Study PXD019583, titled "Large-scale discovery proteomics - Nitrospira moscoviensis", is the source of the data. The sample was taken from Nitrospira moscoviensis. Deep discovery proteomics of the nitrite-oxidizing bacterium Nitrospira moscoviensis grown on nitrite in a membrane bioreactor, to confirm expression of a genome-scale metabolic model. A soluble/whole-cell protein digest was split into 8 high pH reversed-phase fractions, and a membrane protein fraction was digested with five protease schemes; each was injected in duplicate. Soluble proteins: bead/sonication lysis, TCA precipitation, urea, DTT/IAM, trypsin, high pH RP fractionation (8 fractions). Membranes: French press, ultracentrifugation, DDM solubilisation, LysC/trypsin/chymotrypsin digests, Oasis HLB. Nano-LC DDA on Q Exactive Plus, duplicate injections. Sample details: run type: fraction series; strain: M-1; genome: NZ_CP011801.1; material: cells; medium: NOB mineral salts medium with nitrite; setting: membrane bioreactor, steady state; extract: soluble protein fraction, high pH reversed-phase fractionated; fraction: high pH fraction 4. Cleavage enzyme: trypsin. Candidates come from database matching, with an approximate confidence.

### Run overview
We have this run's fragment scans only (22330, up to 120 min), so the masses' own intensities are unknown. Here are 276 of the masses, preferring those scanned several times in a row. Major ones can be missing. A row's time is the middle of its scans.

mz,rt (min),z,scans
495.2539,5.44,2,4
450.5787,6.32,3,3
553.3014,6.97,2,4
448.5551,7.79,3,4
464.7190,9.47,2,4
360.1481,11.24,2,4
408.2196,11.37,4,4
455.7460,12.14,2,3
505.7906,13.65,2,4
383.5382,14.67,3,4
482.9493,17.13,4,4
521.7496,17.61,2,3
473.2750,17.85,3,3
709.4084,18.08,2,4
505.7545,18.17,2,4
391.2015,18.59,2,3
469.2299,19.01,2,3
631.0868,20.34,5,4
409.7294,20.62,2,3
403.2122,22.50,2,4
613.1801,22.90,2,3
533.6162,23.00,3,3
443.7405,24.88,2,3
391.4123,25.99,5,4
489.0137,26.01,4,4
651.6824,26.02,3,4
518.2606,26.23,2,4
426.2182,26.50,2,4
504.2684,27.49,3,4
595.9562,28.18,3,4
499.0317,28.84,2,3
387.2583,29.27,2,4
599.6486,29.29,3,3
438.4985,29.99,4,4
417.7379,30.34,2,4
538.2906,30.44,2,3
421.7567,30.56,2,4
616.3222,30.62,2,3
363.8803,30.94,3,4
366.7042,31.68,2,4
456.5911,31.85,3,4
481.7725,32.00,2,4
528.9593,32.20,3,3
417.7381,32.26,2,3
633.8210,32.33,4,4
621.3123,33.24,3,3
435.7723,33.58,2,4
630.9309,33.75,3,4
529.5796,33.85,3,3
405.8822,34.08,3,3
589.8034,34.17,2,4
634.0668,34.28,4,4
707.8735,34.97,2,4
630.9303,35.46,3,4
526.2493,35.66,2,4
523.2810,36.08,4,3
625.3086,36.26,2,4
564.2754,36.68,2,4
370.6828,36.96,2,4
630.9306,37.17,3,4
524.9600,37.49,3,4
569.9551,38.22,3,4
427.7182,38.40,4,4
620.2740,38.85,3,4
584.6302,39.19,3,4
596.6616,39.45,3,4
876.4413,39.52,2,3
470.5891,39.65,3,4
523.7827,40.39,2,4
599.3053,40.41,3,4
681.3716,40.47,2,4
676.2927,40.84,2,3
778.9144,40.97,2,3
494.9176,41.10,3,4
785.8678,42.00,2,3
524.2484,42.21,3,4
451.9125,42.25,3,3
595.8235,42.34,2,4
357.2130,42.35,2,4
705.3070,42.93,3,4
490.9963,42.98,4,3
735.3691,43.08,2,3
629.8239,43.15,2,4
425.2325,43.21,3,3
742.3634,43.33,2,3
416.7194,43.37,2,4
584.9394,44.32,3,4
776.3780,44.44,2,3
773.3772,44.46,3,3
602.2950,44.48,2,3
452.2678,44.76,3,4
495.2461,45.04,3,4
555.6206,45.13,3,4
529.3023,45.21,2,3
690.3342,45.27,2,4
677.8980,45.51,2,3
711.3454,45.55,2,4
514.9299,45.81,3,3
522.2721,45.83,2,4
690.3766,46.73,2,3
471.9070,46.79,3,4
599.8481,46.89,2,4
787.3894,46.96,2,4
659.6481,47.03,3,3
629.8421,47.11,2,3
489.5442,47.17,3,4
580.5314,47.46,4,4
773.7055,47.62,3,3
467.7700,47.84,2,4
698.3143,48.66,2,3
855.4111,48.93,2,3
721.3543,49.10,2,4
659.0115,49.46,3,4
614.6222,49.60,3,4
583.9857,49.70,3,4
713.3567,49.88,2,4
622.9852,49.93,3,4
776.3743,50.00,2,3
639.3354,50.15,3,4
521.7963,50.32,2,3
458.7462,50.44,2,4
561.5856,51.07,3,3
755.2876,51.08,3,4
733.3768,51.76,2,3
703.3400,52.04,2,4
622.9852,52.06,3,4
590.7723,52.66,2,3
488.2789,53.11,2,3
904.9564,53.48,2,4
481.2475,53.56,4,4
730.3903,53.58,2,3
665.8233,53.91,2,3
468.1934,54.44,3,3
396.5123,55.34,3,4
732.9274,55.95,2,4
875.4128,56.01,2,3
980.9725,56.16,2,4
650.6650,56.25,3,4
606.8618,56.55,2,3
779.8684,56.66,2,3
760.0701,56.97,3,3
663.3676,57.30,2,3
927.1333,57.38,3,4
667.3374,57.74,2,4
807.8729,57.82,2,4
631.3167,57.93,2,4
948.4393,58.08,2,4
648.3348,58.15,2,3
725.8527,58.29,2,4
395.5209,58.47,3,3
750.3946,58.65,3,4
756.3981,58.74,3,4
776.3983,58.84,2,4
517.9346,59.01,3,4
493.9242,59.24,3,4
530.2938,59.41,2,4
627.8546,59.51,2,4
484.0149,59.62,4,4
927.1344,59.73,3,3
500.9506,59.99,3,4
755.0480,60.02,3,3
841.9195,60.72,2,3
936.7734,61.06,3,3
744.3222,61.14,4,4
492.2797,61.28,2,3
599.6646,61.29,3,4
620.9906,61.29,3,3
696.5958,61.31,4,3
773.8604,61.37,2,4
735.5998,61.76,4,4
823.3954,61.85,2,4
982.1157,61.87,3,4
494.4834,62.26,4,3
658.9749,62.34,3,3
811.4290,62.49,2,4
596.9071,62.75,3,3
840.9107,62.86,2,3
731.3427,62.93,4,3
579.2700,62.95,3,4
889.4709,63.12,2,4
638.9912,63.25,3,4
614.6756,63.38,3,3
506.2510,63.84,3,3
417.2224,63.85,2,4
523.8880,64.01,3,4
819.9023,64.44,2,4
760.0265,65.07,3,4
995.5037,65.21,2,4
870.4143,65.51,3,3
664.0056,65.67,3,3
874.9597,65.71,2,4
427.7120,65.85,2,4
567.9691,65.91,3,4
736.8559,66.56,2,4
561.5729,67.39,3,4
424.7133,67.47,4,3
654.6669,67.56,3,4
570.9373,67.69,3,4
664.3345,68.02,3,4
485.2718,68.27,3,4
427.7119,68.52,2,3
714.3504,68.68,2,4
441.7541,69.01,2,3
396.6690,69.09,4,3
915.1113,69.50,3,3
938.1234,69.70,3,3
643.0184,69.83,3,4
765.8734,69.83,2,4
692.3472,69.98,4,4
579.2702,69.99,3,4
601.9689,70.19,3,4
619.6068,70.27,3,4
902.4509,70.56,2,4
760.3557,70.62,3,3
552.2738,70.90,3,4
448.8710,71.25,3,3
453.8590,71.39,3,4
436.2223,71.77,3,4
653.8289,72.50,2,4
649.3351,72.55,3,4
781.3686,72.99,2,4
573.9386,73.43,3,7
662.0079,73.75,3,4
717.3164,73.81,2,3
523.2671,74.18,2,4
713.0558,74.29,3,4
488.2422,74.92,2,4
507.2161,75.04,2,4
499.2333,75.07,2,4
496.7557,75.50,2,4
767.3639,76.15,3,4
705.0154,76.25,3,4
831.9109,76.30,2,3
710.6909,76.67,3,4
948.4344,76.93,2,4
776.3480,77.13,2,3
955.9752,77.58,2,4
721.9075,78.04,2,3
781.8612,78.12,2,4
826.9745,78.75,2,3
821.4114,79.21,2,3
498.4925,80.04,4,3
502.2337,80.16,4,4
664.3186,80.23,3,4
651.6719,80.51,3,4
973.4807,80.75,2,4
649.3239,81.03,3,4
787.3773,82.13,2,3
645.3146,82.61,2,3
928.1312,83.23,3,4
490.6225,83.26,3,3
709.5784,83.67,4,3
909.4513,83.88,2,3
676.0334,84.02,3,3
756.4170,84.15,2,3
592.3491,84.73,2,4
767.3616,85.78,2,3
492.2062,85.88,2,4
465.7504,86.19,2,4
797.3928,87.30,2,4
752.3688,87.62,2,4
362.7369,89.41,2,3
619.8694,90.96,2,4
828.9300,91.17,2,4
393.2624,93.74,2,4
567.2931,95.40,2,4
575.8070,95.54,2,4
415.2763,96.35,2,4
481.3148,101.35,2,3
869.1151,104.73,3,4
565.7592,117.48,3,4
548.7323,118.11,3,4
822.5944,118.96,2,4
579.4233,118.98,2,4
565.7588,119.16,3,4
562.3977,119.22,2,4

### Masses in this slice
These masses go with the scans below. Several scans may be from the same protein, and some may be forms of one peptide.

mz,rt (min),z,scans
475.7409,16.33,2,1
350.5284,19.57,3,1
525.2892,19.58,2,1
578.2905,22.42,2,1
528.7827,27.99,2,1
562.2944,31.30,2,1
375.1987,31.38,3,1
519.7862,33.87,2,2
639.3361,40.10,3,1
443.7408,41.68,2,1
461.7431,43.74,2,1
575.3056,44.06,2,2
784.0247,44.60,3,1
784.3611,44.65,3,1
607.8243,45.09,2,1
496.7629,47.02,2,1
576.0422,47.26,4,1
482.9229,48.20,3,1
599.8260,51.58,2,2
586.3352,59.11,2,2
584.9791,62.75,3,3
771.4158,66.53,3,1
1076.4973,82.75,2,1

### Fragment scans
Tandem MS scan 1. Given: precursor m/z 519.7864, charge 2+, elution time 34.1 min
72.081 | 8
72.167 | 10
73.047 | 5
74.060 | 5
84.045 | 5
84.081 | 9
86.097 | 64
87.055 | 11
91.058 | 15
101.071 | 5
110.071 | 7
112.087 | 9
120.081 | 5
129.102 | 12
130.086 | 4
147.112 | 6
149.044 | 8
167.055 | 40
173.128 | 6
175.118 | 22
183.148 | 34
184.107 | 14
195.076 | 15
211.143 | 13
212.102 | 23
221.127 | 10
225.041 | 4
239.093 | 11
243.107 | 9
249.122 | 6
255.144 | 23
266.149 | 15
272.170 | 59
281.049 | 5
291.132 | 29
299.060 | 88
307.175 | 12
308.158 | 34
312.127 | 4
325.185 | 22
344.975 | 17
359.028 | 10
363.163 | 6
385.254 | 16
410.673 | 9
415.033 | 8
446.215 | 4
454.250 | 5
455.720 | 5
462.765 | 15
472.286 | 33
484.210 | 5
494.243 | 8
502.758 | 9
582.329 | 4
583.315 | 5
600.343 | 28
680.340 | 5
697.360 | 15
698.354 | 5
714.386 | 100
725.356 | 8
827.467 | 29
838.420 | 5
Annotated peaks:
y1	175.118
y2	272.170
y3	385.254
y4	472.286
y5	600.343
y6	714.386
y7	827.467
y8++	462.765
b2	212.102
b3	325.185
y2-NH3	255.144
y5-H2O	582.329
y5-NH3	583.315
y6-NH3	697.360
y8-NH3++	454.250
b2-NH3	195.076
b3-H2O	307.175
b3-NH3	308.158
a1	87.055
a2	184.107
internal PL-CO	183.148
internal PL	211.143
internal NQ	243.107
Q-NH3 immonium	84.045
L/I immonium	86.097
Q immonium	101.071
R-NH3 immonium	112.087
Top candidate: NPLNQSLPR
Confidence in the match: 99%
Lower-ranked matches: none found

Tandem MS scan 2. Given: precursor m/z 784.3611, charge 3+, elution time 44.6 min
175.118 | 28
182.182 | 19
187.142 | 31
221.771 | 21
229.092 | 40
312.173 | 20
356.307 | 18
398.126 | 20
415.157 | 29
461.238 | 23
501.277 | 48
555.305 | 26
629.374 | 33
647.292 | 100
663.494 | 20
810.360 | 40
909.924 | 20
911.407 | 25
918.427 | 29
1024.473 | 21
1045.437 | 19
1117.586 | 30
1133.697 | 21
Annotated peaks:
y1	175.118
y4	501.277
y5	629.374
y9	1117.586
y16++	918.427
b2	229.092
b4	415.157
b4-NH3	398.126
Top candidate: NNGEVESC[Carbamidomethyl]GDAVGFHFKPTQR picked at isotope +2
Confidence in the match: 90%
Lower-ranked matches: none found

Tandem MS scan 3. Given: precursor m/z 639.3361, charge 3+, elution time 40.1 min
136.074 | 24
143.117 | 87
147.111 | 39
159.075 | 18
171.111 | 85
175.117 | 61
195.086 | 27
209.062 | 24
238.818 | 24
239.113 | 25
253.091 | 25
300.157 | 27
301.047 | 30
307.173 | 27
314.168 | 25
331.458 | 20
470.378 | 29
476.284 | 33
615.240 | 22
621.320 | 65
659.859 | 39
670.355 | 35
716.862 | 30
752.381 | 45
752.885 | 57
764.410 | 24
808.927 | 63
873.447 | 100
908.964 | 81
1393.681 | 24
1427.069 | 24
Annotated peaks:
y1	175.117
y4	476.284
y5++	307.173
y6	670.355
y13++	716.862
y14++	752.381
y15++	808.927
y16++	873.447
y17++	908.964
b2	171.111
b3	300.157
a2	143.117
internal TG	159.075
internal GH	195.086
internal AEL	314.168
Y immonium	136.074
y14++ isotope	752.885
Top candidate: VAELADRYATGVGHVTTR
Confidence in the match: 99%
Lower-ranked matches: none found

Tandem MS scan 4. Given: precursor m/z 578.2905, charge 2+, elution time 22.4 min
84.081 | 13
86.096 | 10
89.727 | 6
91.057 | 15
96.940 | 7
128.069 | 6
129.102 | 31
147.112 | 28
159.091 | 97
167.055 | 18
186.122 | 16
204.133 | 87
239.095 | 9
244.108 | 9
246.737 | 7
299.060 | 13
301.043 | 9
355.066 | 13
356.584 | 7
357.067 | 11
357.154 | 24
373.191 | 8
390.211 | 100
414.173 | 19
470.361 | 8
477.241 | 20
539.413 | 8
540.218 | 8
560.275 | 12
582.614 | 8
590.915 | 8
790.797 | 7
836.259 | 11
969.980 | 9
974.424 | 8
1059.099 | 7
Annotated peaks:
y1	147.112
b2	186.122
y1-H2O	129.102
K-NH3 immonium	84.081
L/I immonium	86.096
Top candidate: KGTIM[Oxidation]EM[Oxidation]VSK
Confidence in the match: 60%
Lower-ranked matches: none found

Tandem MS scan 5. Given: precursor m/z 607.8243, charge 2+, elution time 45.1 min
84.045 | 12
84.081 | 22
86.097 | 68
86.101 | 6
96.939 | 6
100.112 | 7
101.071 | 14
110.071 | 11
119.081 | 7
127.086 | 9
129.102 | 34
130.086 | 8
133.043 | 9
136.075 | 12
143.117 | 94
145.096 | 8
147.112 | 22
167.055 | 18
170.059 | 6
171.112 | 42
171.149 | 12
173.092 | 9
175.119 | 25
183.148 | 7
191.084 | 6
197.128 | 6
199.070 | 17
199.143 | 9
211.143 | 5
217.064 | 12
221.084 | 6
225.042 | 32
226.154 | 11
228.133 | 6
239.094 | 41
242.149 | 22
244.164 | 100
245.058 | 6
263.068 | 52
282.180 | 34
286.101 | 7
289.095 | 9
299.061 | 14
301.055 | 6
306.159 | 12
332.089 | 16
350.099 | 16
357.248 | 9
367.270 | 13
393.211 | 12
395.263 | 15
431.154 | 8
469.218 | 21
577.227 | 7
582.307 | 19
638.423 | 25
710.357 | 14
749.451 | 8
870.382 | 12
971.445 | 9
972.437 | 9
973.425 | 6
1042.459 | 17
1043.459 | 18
Annotated peaks:
y1	147.112
y2	244.164
y3	357.248
y6	638.423
b2	263.068
b3	350.099
b5	577.227
y1-H2O	129.102
y1-NH3	130.086
y2-H2O	226.154
y7-NH3	749.451
b2-CH4SO	199.070
b2-H2O	245.058
b3-CH4SO	286.101
b3-H2O	332.089
b4-H2O	431.154
internal PLA	282.180
internal PLAI	395.263
Q-NH3 immonium	84.045
K-NH3 immonium	84.081
L/I immonium	86.097
Q immonium	101.071
Top candidate: M[Oxidation]DSVQPLAIPK
Confidence in the match: 99%
Lower-ranked matches: none found
Apparently also in the isolation window: GIATC[Carbamidomethyl]QLYMR, charge 2, m/z 606.79; its peaks: b2 171.112, y1 175.119, b3 242.149, y2 306.159, y3 469.218, y4 582.307, y5 710.357, y7 971.445

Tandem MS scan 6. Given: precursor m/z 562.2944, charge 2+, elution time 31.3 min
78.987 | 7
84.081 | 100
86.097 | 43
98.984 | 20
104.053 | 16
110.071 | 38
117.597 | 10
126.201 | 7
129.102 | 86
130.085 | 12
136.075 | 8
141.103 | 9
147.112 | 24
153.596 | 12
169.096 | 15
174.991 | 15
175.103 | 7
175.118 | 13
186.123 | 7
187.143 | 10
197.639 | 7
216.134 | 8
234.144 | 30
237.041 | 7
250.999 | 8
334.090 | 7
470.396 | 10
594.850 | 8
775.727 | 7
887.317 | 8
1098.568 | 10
Annotated peaks:
y1	147.112
y2	234.144
b2	186.123
y1-H2O	129.102
y1-NH3	130.085
y2-H2O	216.134
b2-NH3	169.096
K-NH3 immonium	84.081
L/I immonium	86.097
M immonium	104.053
Top candidate: KGTIMEMVSK
Confidence in the match: 90%
Lower-ranked matches: none found

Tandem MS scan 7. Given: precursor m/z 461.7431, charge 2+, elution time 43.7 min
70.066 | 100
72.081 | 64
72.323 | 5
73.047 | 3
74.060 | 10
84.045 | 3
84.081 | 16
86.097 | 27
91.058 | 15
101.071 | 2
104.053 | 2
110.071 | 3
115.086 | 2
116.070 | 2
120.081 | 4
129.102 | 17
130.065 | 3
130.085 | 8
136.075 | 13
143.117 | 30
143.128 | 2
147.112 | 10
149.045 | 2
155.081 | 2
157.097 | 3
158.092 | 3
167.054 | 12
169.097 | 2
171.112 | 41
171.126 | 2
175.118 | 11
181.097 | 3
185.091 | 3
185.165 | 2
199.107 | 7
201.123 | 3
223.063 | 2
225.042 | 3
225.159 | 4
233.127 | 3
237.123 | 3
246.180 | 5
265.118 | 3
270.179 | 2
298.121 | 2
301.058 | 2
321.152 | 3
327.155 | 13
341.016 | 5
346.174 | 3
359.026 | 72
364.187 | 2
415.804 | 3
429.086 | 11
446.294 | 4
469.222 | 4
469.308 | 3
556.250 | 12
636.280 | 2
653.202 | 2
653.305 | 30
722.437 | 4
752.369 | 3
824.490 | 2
Annotated peaks:
y1	175.118
y3	469.222
y4	556.250
y5	653.305
y5++	327.155
y6	752.369
b2	171.112
b3	270.179
y1-NH3	158.092
y2-NH3	321.152
y5-NH3	636.280
a2	143.117
internal PS-CO	157.097
internal PS	185.091
P immonium	70.066
V immonium	72.081
L/I immonium	86.097
M immonium	104.053
Y immonium	136.075
Top candidate: GIVPSMYR
Confidence in the match: 99%
Lower-ranked matches: none found

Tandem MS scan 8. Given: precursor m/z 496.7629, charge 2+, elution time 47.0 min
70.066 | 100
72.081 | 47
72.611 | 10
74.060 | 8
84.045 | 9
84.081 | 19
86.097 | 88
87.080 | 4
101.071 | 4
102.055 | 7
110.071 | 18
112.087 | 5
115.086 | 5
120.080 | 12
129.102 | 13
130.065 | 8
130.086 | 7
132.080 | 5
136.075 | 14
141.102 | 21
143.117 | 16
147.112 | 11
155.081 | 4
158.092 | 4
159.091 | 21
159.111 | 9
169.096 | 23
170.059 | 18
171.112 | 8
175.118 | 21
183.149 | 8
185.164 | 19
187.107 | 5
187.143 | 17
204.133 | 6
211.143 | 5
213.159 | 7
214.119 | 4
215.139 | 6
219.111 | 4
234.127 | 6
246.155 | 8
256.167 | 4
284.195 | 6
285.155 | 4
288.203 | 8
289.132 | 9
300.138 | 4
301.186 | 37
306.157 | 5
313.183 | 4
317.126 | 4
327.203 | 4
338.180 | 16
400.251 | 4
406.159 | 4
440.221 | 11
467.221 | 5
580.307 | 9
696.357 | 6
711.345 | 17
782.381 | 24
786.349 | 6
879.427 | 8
Annotated peaks:
y1	175.118
y2	338.180
y3	467.221
y4	580.307
y5	711.345
y6	782.381
y7	879.427
y7++	440.221
b2	211.143
y1-NH3	158.092
a2	183.149
internal PAM	300.138
P immonium	70.066
E-H2O immonium	84.045
L/I immonium	86.097
E immonium	102.055
R-NH3 immonium	112.087
Y immonium	136.075
Top candidate: IPAMIEYR
Confidence in the match: 99%
Lower-ranked matches: none found

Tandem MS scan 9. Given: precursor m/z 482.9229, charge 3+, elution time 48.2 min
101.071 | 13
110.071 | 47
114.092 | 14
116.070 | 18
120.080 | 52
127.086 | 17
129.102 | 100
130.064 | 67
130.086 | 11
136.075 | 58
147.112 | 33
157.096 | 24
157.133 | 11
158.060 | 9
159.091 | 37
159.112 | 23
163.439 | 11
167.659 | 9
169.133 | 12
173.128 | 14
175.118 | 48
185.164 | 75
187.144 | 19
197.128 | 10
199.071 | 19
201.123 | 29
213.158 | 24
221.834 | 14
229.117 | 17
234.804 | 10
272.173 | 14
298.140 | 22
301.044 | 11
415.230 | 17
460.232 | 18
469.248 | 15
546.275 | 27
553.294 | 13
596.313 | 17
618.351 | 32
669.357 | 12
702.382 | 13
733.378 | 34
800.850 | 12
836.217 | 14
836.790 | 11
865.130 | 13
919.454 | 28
Annotated peaks:
y1	147.112
y5	618.351
y6	733.378
y7	919.454
y7++	460.232
b2	213.158
y1-H2O	129.102
y1-NH3	130.086
a2	185.164
W immonium	159.091
Top candidate: IVESVWDDSLRK
Confidence in the match: 99%
Lower-ranked matches: none found

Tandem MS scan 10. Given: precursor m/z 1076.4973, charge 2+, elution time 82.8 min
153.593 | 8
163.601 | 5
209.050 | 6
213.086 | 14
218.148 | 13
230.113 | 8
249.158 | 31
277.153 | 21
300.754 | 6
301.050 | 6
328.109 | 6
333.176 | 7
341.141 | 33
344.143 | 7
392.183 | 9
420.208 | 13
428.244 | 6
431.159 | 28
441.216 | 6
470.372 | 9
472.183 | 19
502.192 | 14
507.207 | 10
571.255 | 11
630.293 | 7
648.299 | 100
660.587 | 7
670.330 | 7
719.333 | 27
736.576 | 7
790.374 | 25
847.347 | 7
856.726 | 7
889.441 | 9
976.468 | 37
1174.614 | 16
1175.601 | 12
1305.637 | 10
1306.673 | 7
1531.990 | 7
Annotated peaks:
y2	218.148
y3	333.176
y4	420.208
y6	648.299
y7	719.333
y8	790.374
y9	889.441
y10	976.468
y12	1174.614
y13	1305.637
b2	277.153
b3	392.183
b4	507.207
b7	847.347
y6-H2O	630.293
a2	249.158
internal DP	213.086
internal PDQ	341.141
internal LDD	344.143
internal PMSD	431.159
internal PDQM	472.183
internal PMSDA	502.192
internal PDQMV	571.255
Top candidate: YLDDPDQMVVSVAAPMSDAK
Confidence in the match: 99%
Lower-ranked matches: none found

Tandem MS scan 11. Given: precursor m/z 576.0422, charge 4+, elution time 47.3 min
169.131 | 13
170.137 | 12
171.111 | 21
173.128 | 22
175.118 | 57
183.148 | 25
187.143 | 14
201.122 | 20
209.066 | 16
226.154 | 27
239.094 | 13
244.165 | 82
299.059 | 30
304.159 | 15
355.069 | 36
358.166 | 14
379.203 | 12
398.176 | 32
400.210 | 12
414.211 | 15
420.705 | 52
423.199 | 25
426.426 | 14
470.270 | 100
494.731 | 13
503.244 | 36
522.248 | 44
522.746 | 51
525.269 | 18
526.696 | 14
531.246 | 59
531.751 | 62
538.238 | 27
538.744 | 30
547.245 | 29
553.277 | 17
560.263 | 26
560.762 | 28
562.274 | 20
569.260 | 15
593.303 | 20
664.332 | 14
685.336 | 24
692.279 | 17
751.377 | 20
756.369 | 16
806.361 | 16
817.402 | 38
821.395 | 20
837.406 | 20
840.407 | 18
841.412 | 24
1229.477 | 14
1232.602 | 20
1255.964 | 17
Annotated peaks:
y2	244.165
y9	817.402
b2	171.111
b4	423.199
b6	593.303
b8++	414.211
b10++	560.263
b11	1232.602
b12++	685.336
y2-H2O	226.154
y11-H2O++	525.269
b10++ isotope	560.762
Top candidate: LGDHVAPHYELHLGGSVDGTPK picked at isotope +2
Confidence in the match: 90%
Lower-ranked matches: none found

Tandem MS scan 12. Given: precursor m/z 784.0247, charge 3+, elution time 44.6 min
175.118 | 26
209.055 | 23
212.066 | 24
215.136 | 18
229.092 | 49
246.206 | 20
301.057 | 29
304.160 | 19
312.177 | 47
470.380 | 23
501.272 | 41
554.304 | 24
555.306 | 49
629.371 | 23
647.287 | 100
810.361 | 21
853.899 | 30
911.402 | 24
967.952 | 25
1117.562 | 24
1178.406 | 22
Annotated peaks:
y1	175.118
y4	501.272
y5	629.371
y9	1117.562
y15++	853.899
y17++	967.952
b2	229.092
b2-NH3	212.066
internal VGF	304.160
Top candidate: NNGEVESC[Carbamidomethyl]GDAVGFHFKPTQR picked at isotope +1
Confidence in the match: 90%
Lower-ranked matches: none found

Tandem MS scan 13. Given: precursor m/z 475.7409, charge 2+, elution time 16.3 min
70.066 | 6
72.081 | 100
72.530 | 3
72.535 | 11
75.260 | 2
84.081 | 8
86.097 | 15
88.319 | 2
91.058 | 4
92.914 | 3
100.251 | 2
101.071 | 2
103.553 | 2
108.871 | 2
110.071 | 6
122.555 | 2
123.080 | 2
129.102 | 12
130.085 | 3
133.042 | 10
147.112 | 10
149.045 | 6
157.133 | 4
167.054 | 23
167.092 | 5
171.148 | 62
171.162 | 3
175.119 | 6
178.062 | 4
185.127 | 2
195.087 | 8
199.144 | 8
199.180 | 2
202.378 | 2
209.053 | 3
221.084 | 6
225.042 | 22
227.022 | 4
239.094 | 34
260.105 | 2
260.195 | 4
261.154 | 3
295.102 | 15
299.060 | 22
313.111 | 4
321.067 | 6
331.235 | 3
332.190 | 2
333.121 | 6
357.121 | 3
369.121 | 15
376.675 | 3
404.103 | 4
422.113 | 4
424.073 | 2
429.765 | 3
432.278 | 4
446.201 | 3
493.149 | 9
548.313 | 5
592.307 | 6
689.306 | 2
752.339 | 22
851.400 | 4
Annotated peaks:
y1	147.112
y2	260.195
y3	331.235
y4	432.278
y5	592.307
y6	752.339
y6++	376.675
y7	851.400
b2	199.144
y1-H2O	129.102
y1-NH3	130.085
a2	171.148
internal AL-CO	157.133
internal AL	185.127
internal VC[Carbamidomethyl]	260.105
internal C[Carbamidomethyl]C[Carbamidomethyl]	321.067
internal C[Carbamidomethyl]TA	333.121
internal C[Carbamidomethyl]C[Carbamidomethyl]T-H2O	404.103
internal C[Carbamidomethyl]C[Carbamidomethyl]T	422.113
internal C[Carbamidomethyl]C[Carbamidomethyl]TA	493.149
V immonium	72.081
K-NH3 immonium	84.081
L/I immonium	86.097
C(cam) immonium	133.042
Top candidate: VVC[Carbamidomethyl]C[Carbamidomethyl]TALK
Confidence in the match: 99%
Lower-ranked matches: none found

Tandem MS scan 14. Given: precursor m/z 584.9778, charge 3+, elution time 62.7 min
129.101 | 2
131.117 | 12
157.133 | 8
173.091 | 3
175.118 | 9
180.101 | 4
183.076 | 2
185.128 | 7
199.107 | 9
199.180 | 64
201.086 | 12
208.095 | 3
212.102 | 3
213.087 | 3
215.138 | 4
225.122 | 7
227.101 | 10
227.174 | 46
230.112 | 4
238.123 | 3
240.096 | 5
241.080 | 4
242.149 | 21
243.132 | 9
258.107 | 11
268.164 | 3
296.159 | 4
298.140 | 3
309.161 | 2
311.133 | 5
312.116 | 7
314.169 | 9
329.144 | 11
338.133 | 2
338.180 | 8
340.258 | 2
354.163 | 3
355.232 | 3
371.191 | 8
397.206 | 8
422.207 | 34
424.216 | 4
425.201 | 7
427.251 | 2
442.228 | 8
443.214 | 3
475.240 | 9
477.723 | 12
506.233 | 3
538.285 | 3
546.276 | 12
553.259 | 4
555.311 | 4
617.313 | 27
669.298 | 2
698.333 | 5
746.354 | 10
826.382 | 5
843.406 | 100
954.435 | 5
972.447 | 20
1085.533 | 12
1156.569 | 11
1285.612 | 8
Annotated peaks:
y1	175.118
y2	338.180
y3	475.240
y3++	238.123
y4	546.276
y5	617.313
y5++	309.161
y6	746.354
y7	843.406
y7++	422.207
y8	972.447
y9	1085.533
y10	1156.569
y11	1285.612
b2	227.174
b3	340.258
y7-NH3	826.382
y8-H2O	954.435
y8-H2O++	477.723
y12-H2O++	698.333
a2	199.180
internal AL-CO	157.133
internal EA-CO	173.091
internal EA-H2O	183.076
internal AL	185.128
internal EP-CO	199.107
internal EA	201.086
internal LE-CO	215.138
internal LE-H2O	225.122
internal EP	227.101
internal QE-CO	230.112
internal QE-H2O	240.096
internal LQ	242.149
internal LE	243.132
internal QE	258.107
internal EAL-H2O	296.159
internal PEA	298.140
internal QEA-H2O	311.133
internal EAL	314.169
internal QEA	329.144
internal LLQ	355.232
internal LQE	371.191
internal LQEA	442.228
internal EALE	443.214
internal PEAAH	506.233
internal PEAAHY	669.298
Top candidate: ILLQEALEPEAAHYR
Confidence in the match: 99%
Lower-ranked matches: none found

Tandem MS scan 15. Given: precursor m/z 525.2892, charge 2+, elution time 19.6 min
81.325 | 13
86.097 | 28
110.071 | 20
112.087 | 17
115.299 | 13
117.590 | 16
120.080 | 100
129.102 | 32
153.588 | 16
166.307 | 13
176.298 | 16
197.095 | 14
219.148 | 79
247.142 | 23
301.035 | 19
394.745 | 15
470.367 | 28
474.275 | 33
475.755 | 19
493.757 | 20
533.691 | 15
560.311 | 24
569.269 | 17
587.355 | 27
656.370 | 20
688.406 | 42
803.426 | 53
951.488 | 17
Annotated peaks:
y4	474.275
y5	587.355
y6	688.406
y7	803.426
y8++	475.755
b2	247.142
y1-H2O	129.102
a2	219.148
L/I immonium	86.097
R-NH3 immonium	112.087
F immonium	120.080
Top candidate: VFDTLGNRK
Confidence in the match: 99%
Lower-ranked matches: none found

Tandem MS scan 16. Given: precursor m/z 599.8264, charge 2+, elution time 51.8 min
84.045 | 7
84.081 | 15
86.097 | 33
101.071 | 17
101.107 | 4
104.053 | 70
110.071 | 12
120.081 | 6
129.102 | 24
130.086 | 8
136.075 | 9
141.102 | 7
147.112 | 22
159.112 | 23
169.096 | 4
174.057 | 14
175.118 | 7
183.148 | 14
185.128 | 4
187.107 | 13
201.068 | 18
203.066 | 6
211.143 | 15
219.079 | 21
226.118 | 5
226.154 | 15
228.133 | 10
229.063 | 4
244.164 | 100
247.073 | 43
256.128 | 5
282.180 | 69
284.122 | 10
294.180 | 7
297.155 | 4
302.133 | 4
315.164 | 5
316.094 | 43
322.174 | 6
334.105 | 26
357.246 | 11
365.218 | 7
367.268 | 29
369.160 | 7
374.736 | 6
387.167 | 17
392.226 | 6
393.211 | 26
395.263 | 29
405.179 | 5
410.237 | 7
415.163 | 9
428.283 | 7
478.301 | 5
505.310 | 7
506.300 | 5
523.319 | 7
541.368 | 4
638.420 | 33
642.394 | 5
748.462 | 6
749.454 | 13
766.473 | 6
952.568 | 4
Against scan 5, this peptide measures about 16.00 Da lighter. Recurring here: that scan's y1, y2, y3 and y6. Moved by the same mass: that scan's b2 to 247.073, b3 to 334.105.
Annotated peaks:
y1	147.112
y2	244.164
y3	357.246
y4	428.283
y5	541.368
y6	638.420
y7	766.473
y9	952.568
b2	247.073
b3	334.105
y1-H2O	129.102
y1-NH3	130.086
y2-H2O	226.154
y7-NH3	749.454
b2-H2O	229.063
b3-H2O	316.094
b4-H2O	415.163
a2	219.079
internal SV-CO	159.112
internal SV-H2O	169.096
internal PL-CO	183.148
internal LA	185.128
internal SV	187.107
internal DS	203.066
internal PL	211.143
internal QP	226.118
internal VQ	228.133
internal PLA	282.180
internal DSV-H2O	284.122
internal SVQ-H2O	297.155
internal DSV	302.133
internal SVQ	315.164
internal PLAI	395.263
internal QPLA	410.237
Q-NH3 immonium	84.045
K-NH3 immonium	84.081
L/I immonium	86.097
Q immonium	101.071
K immonium	101.107
M immonium	104.053
Top candidate: MDSVQPLAIPK
Confidence in the match: 99%
Lower-ranked matches: none found

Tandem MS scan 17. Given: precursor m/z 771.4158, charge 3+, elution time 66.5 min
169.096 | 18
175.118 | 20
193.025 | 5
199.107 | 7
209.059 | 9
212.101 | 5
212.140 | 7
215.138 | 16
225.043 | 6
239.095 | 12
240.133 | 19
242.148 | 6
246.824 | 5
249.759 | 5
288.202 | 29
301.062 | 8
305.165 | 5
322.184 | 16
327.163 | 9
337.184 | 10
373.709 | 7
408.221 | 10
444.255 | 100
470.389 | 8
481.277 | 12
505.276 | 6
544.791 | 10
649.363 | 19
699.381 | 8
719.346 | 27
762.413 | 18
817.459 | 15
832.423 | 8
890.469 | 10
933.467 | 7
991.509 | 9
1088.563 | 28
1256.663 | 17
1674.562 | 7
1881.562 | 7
Annotated peaks:
y1	175.118
y2	288.202
y6	762.413
y8	890.469
y9	991.509
y10	1088.563
y10++	544.791
y12	1256.663
y17++	832.423
b2	169.096
b3	240.133
b5	481.277
b7	649.363
b9	817.459
y7-H2O++	408.221
a3	212.140
internal PT	199.107
internal IQ	242.148
internal APTG	327.163
internal PAPA	337.184
internal PAPAPA	505.276
Top candidate: PAAIQPAPAPAAPAPTGAPVYDLR
Confidence in the match: 99%
Lower-ranked matches: none found

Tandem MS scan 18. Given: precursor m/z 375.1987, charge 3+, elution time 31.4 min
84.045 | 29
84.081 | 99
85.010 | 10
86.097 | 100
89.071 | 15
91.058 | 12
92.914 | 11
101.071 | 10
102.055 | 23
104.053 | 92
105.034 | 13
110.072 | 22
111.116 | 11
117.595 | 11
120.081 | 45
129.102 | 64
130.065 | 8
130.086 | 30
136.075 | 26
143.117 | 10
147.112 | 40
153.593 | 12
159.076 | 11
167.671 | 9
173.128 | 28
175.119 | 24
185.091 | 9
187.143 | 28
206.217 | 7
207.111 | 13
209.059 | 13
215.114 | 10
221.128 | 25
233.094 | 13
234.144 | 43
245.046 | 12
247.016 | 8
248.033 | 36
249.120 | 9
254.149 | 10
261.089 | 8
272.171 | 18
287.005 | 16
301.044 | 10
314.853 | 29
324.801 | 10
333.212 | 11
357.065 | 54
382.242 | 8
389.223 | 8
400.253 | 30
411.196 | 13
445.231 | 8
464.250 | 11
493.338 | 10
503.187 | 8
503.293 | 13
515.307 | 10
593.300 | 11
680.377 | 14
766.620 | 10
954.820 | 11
Annotated peaks:
y1	147.112
y2	234.144
y3	333.212
y4	464.250
y5	593.300
b4	400.253
y1-H2O	129.102
y1-NH3	130.086
b4-H2O	382.242
E-H2O immonium	84.045
K-NH3 immonium	84.081
L/I immonium	86.097
E immonium	102.055
M immonium	104.053
Top candidate: KGTIMEMVSK
Confidence in the match: 99%
Lower-ranked matches: none found

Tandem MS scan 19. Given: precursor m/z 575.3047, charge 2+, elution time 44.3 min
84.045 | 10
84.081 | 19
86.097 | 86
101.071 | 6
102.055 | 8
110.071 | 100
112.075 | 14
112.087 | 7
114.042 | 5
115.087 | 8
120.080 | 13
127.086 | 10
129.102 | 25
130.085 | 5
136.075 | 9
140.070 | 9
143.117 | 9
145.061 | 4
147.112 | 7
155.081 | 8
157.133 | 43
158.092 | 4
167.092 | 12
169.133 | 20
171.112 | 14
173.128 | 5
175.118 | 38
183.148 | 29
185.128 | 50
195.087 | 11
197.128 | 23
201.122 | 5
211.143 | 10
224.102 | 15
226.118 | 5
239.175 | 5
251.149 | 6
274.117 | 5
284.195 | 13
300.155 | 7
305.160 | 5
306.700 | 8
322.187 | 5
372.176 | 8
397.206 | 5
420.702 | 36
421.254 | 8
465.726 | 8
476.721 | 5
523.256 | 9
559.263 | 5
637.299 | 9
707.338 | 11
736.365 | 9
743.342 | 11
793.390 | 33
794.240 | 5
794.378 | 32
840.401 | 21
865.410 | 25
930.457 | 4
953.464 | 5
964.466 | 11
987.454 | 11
Annotated peaks:
y1	175.118
y2	322.187
y3	421.254
y6	707.338
y7	794.378
y8	865.410
y9	964.466
b2	185.128
b3	284.195
y1-NH3	158.092
y2-NH3	305.160
a2	157.133
L/I immonium	86.097
R-NH3 immonium	112.087
F immonium	120.080
Top candidate: ALVASGNDVFR picked at isotope +1
Confidence in the match: 99%
Lower-ranked matches: none found

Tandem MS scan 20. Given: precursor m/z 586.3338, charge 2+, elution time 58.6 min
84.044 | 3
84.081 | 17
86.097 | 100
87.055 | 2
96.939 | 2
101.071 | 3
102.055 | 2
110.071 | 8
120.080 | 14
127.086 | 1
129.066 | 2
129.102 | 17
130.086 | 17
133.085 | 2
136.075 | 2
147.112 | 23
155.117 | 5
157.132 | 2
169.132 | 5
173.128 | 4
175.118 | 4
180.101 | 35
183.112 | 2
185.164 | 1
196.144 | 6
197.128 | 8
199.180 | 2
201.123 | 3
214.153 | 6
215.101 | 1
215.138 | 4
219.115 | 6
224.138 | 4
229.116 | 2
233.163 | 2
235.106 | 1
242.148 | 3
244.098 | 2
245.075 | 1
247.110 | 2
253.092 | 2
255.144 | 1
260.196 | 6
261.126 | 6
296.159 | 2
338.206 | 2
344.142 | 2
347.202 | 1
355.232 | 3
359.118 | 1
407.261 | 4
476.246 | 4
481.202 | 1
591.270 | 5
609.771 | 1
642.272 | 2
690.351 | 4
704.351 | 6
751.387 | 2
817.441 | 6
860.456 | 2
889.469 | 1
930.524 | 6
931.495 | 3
Annotated peaks:
y1	175.118
y3	347.202
y4	476.246
y5	591.270
y6	704.351
y7	817.441
y8	930.524
b2	242.148
b3	355.232
b2-H2O	224.138
b3-NH3	338.206
a1	101.071
a2	214.153
E-H2O immonium	84.044
L/I immonium	86.097
E immonium	102.055
Top candidate: QLLLLDETAR
Confidence in the match: 99%
Lower-ranked matches: none found

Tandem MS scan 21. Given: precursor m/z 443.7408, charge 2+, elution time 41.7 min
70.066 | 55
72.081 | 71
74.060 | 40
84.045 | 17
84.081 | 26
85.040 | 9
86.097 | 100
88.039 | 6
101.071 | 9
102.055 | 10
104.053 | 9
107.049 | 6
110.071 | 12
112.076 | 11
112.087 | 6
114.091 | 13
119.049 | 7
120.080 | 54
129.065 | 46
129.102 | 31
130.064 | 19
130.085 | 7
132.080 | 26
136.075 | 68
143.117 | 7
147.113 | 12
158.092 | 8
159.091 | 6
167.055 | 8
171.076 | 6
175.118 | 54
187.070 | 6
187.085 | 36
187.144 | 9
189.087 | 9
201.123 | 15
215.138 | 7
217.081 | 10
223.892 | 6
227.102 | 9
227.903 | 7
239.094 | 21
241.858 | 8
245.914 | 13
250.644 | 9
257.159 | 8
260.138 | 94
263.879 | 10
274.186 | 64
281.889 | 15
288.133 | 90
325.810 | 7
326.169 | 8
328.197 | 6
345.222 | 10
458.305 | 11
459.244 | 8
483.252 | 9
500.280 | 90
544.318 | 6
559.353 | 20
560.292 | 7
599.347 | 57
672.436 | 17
Annotated peaks:
y1	175.118
y2	274.186
y4	500.280
y4++	250.644
y5	599.347
b2	288.133
y1-NH3	158.092
y2-NH3	257.159
y4-NH3	483.252
a1	74.060
a2	260.138
internal PE	227.102
internal VPE	326.169
P immonium	70.066
V immonium	72.081
E-H2O immonium	84.045
E immonium	102.055
R-NH3 immonium	112.087
W immonium	159.091
Top candidate: TWVPEVR
Confidence in the match: 95%
Lower-ranked matches: none found

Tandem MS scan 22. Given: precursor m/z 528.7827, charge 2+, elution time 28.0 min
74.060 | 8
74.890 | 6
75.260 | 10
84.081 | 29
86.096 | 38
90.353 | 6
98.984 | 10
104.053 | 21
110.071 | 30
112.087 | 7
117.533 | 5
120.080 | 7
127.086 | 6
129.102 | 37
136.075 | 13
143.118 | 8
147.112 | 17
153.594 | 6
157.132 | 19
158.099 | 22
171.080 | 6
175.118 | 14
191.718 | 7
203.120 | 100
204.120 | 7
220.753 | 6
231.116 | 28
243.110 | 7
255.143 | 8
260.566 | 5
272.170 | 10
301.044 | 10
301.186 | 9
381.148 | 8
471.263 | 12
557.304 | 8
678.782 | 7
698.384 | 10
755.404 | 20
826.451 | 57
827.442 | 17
Annotated peaks:
y1	175.118
y2	272.170
y5	471.263
y8	698.384
y9	755.404
y10	826.451
b2	231.116
y2-NH3	255.143
a2	203.120
L/I immonium	86.096
M immonium	104.053
R-NH3 immonium	112.087
Top candidate: MVAGGGLGAAPR
Confidence in the match: 99%
Lower-ranked matches: none found

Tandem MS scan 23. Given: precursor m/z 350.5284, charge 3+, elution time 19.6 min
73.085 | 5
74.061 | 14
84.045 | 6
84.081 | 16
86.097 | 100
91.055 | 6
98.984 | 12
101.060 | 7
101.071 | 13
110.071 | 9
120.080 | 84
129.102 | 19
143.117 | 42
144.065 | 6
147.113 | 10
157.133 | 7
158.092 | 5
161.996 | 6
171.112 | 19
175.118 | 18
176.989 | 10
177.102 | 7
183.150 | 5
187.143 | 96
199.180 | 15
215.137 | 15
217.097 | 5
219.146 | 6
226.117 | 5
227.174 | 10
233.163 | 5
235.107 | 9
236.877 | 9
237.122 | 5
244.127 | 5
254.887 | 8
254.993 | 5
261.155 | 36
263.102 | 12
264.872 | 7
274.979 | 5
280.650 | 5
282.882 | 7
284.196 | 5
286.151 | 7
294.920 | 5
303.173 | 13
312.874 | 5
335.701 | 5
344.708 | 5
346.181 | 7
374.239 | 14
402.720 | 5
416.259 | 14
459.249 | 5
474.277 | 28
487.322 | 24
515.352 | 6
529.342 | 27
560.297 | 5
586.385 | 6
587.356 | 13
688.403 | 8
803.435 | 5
The same neutral mass as scan 15, in a different charge state and at about the same time. Shared peaks include scan 15's y4, y5, y6 and y7.
Annotated peaks:
y1	147.113
y1++	74.061
y4	474.277
y5	587.356
y6	688.403
y6++	344.708
y7	803.435
y1-H2O	129.102
y6-H2O++	335.701
a2	219.146
K-NH3 immonium	84.081
L/I immonium	86.097
F immonium	120.080
Top candidate: VFDTLGNRK
Confidence in the match: 98%
Lower-ranked matches: none found

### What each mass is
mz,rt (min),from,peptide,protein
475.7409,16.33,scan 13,VVC[Carbamidomethyl]C[Carbamidomethyl]TALK,cysD
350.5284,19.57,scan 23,VFDTLGNRK,"Putative Sulfite reductase, contains SirA-like domain (A0A0K2G838)"
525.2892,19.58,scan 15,VFDTLGNRK,"Putative Sulfite reductase, contains SirA-like domain (A0A0K2G838)"
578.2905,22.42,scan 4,KGTIM[Oxidation]EM[Oxidation]VSK (uncertain),"DNA 3'-5' helicase (A0A0K2G9J8), if the peptide is right"
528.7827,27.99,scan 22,MVAGGGLGAAPR,"Putative Sulfite reductase, contains SirA-like domain (A0A0K2G838)"
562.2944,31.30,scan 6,KGTIMEMVSK,DNA 3'-5' helicase (A0A0K2G9J8)
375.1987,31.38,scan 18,KGTIMEMVSK,DNA 3'-5' helicase (A0A0K2G9J8)
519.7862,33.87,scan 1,NPLNQSLPR,"Putative Sulfite reductase, contains SirA-like domain (A0A0K2G838)"
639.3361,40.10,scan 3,VAELADRYATGVGHVTTR,"Putative Sulfite reductase, contains SirA-like domain (A0A0K2G838)"
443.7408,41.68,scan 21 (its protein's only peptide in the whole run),TWVPEVR,Methyltransferase type 11 domain-containing protein (A0A0K2GG41) (rests on one peptide)
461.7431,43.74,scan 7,GIVPSMYR,"Putative Sulfite reductase, contains SirA-like domain (A0A0K2G838)"
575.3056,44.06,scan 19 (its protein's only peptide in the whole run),ALVASGNDVFR picked at isotope +1,Methyltransferase type 11 domain-containing protein (A0A0K2GG41) (rests on one peptide)
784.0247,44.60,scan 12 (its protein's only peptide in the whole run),NNGEVESC[Carbamidomethyl]GDAVGFHFKPTQR picked at isotope +1,Glycosyltransferase 2-like domain-containing protein (A0A0K2GGF4) (rests on one peptide)
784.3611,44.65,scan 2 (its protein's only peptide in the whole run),NNGEVESC[Carbamidomethyl]GDAVGFHFKPTQR picked at isotope +2,Glycosyltransferase 2-like domain-containing protein (A0A0K2GGF4) (rests on one peptide)
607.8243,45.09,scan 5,M[Oxidation]DSVQPLAIPK,"Putative Sulfite reductase, contains SirA-like domain (A0A0K2G838)"
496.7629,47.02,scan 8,IPAMIEYR,cysD
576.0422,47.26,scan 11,LGDHVAPHYELHLGGSVDGTPK picked at isotope +2,"Putative Sulfite reductase, contains SirA-like domain (A0A0K2G838)"
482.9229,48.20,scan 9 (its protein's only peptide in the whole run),IVESVWDDSLRK,Glycosyltransferase 2-like domain-containing protein (A0A0K2GGF4) (rests on one peptide)
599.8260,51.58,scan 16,MDSVQPLAIPK,"Putative Sulfite reductase, contains SirA-like domain (A0A0K2G838)"
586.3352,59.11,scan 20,QLLLLDETAR,DNA 3'-5' helicase (A0A0K2G9J8)
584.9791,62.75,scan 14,ILLQEALEPEAAHYR,"Putative Sulfite reductase, contains SirA-like domain (A0A0K2G838)"
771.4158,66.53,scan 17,PAAIQPAPAPAAPAPTGAPVYDLR,"Putative Sulfite reductase, contains SirA-like domain (A0A0K2G838)"
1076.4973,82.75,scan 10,YLDDPDQMVVSVAAPMSDAK,rplY

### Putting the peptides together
- Scans 1, 3, 5, 7, 11, 14, 15, 16, 17, 22 and 23: 9 peptides of Putative Sulfite reductase, contains SirA-like domain (NITMOv2_0334, A0A0K2G838). These scans cover residues 1-11, 82-99, 167-175, 212-223, 247-255, 490-511, 671-678, 739-762 and 810-824 of its 832 residues.
- Scans 2, 9 and 12: 2 peptides of Glycosyltransferase 2-like domain-containing protein (NITMOv2_3522, A0A0K2GGF4). These scans cover residues 58-69 and 151-171 of its 281 residues.
- Scans 6, 18 and 20: 2 peptides of DNA 3'-5' helicase (NITMOv2_1186, A0A0K2G9J8). These scans cover residues 161-170 and 224-233 of its 672 residues. Scan 4 may belong here too.
- Scans 8 and 13: 2 peptides of Sulfate adenylyltransferase subunit 2 (cysD, A0A0K2G762). These scans cover residues 63-70 and 101-108 of its 265 residues.
- Scans 19 and 21: 2 peptides of Methyltransferase type 11 domain-containing protein (NITMOv2_3521, A0A0K2GG41). These scans cover residues 190-196 and 217-227 of its 256 residues.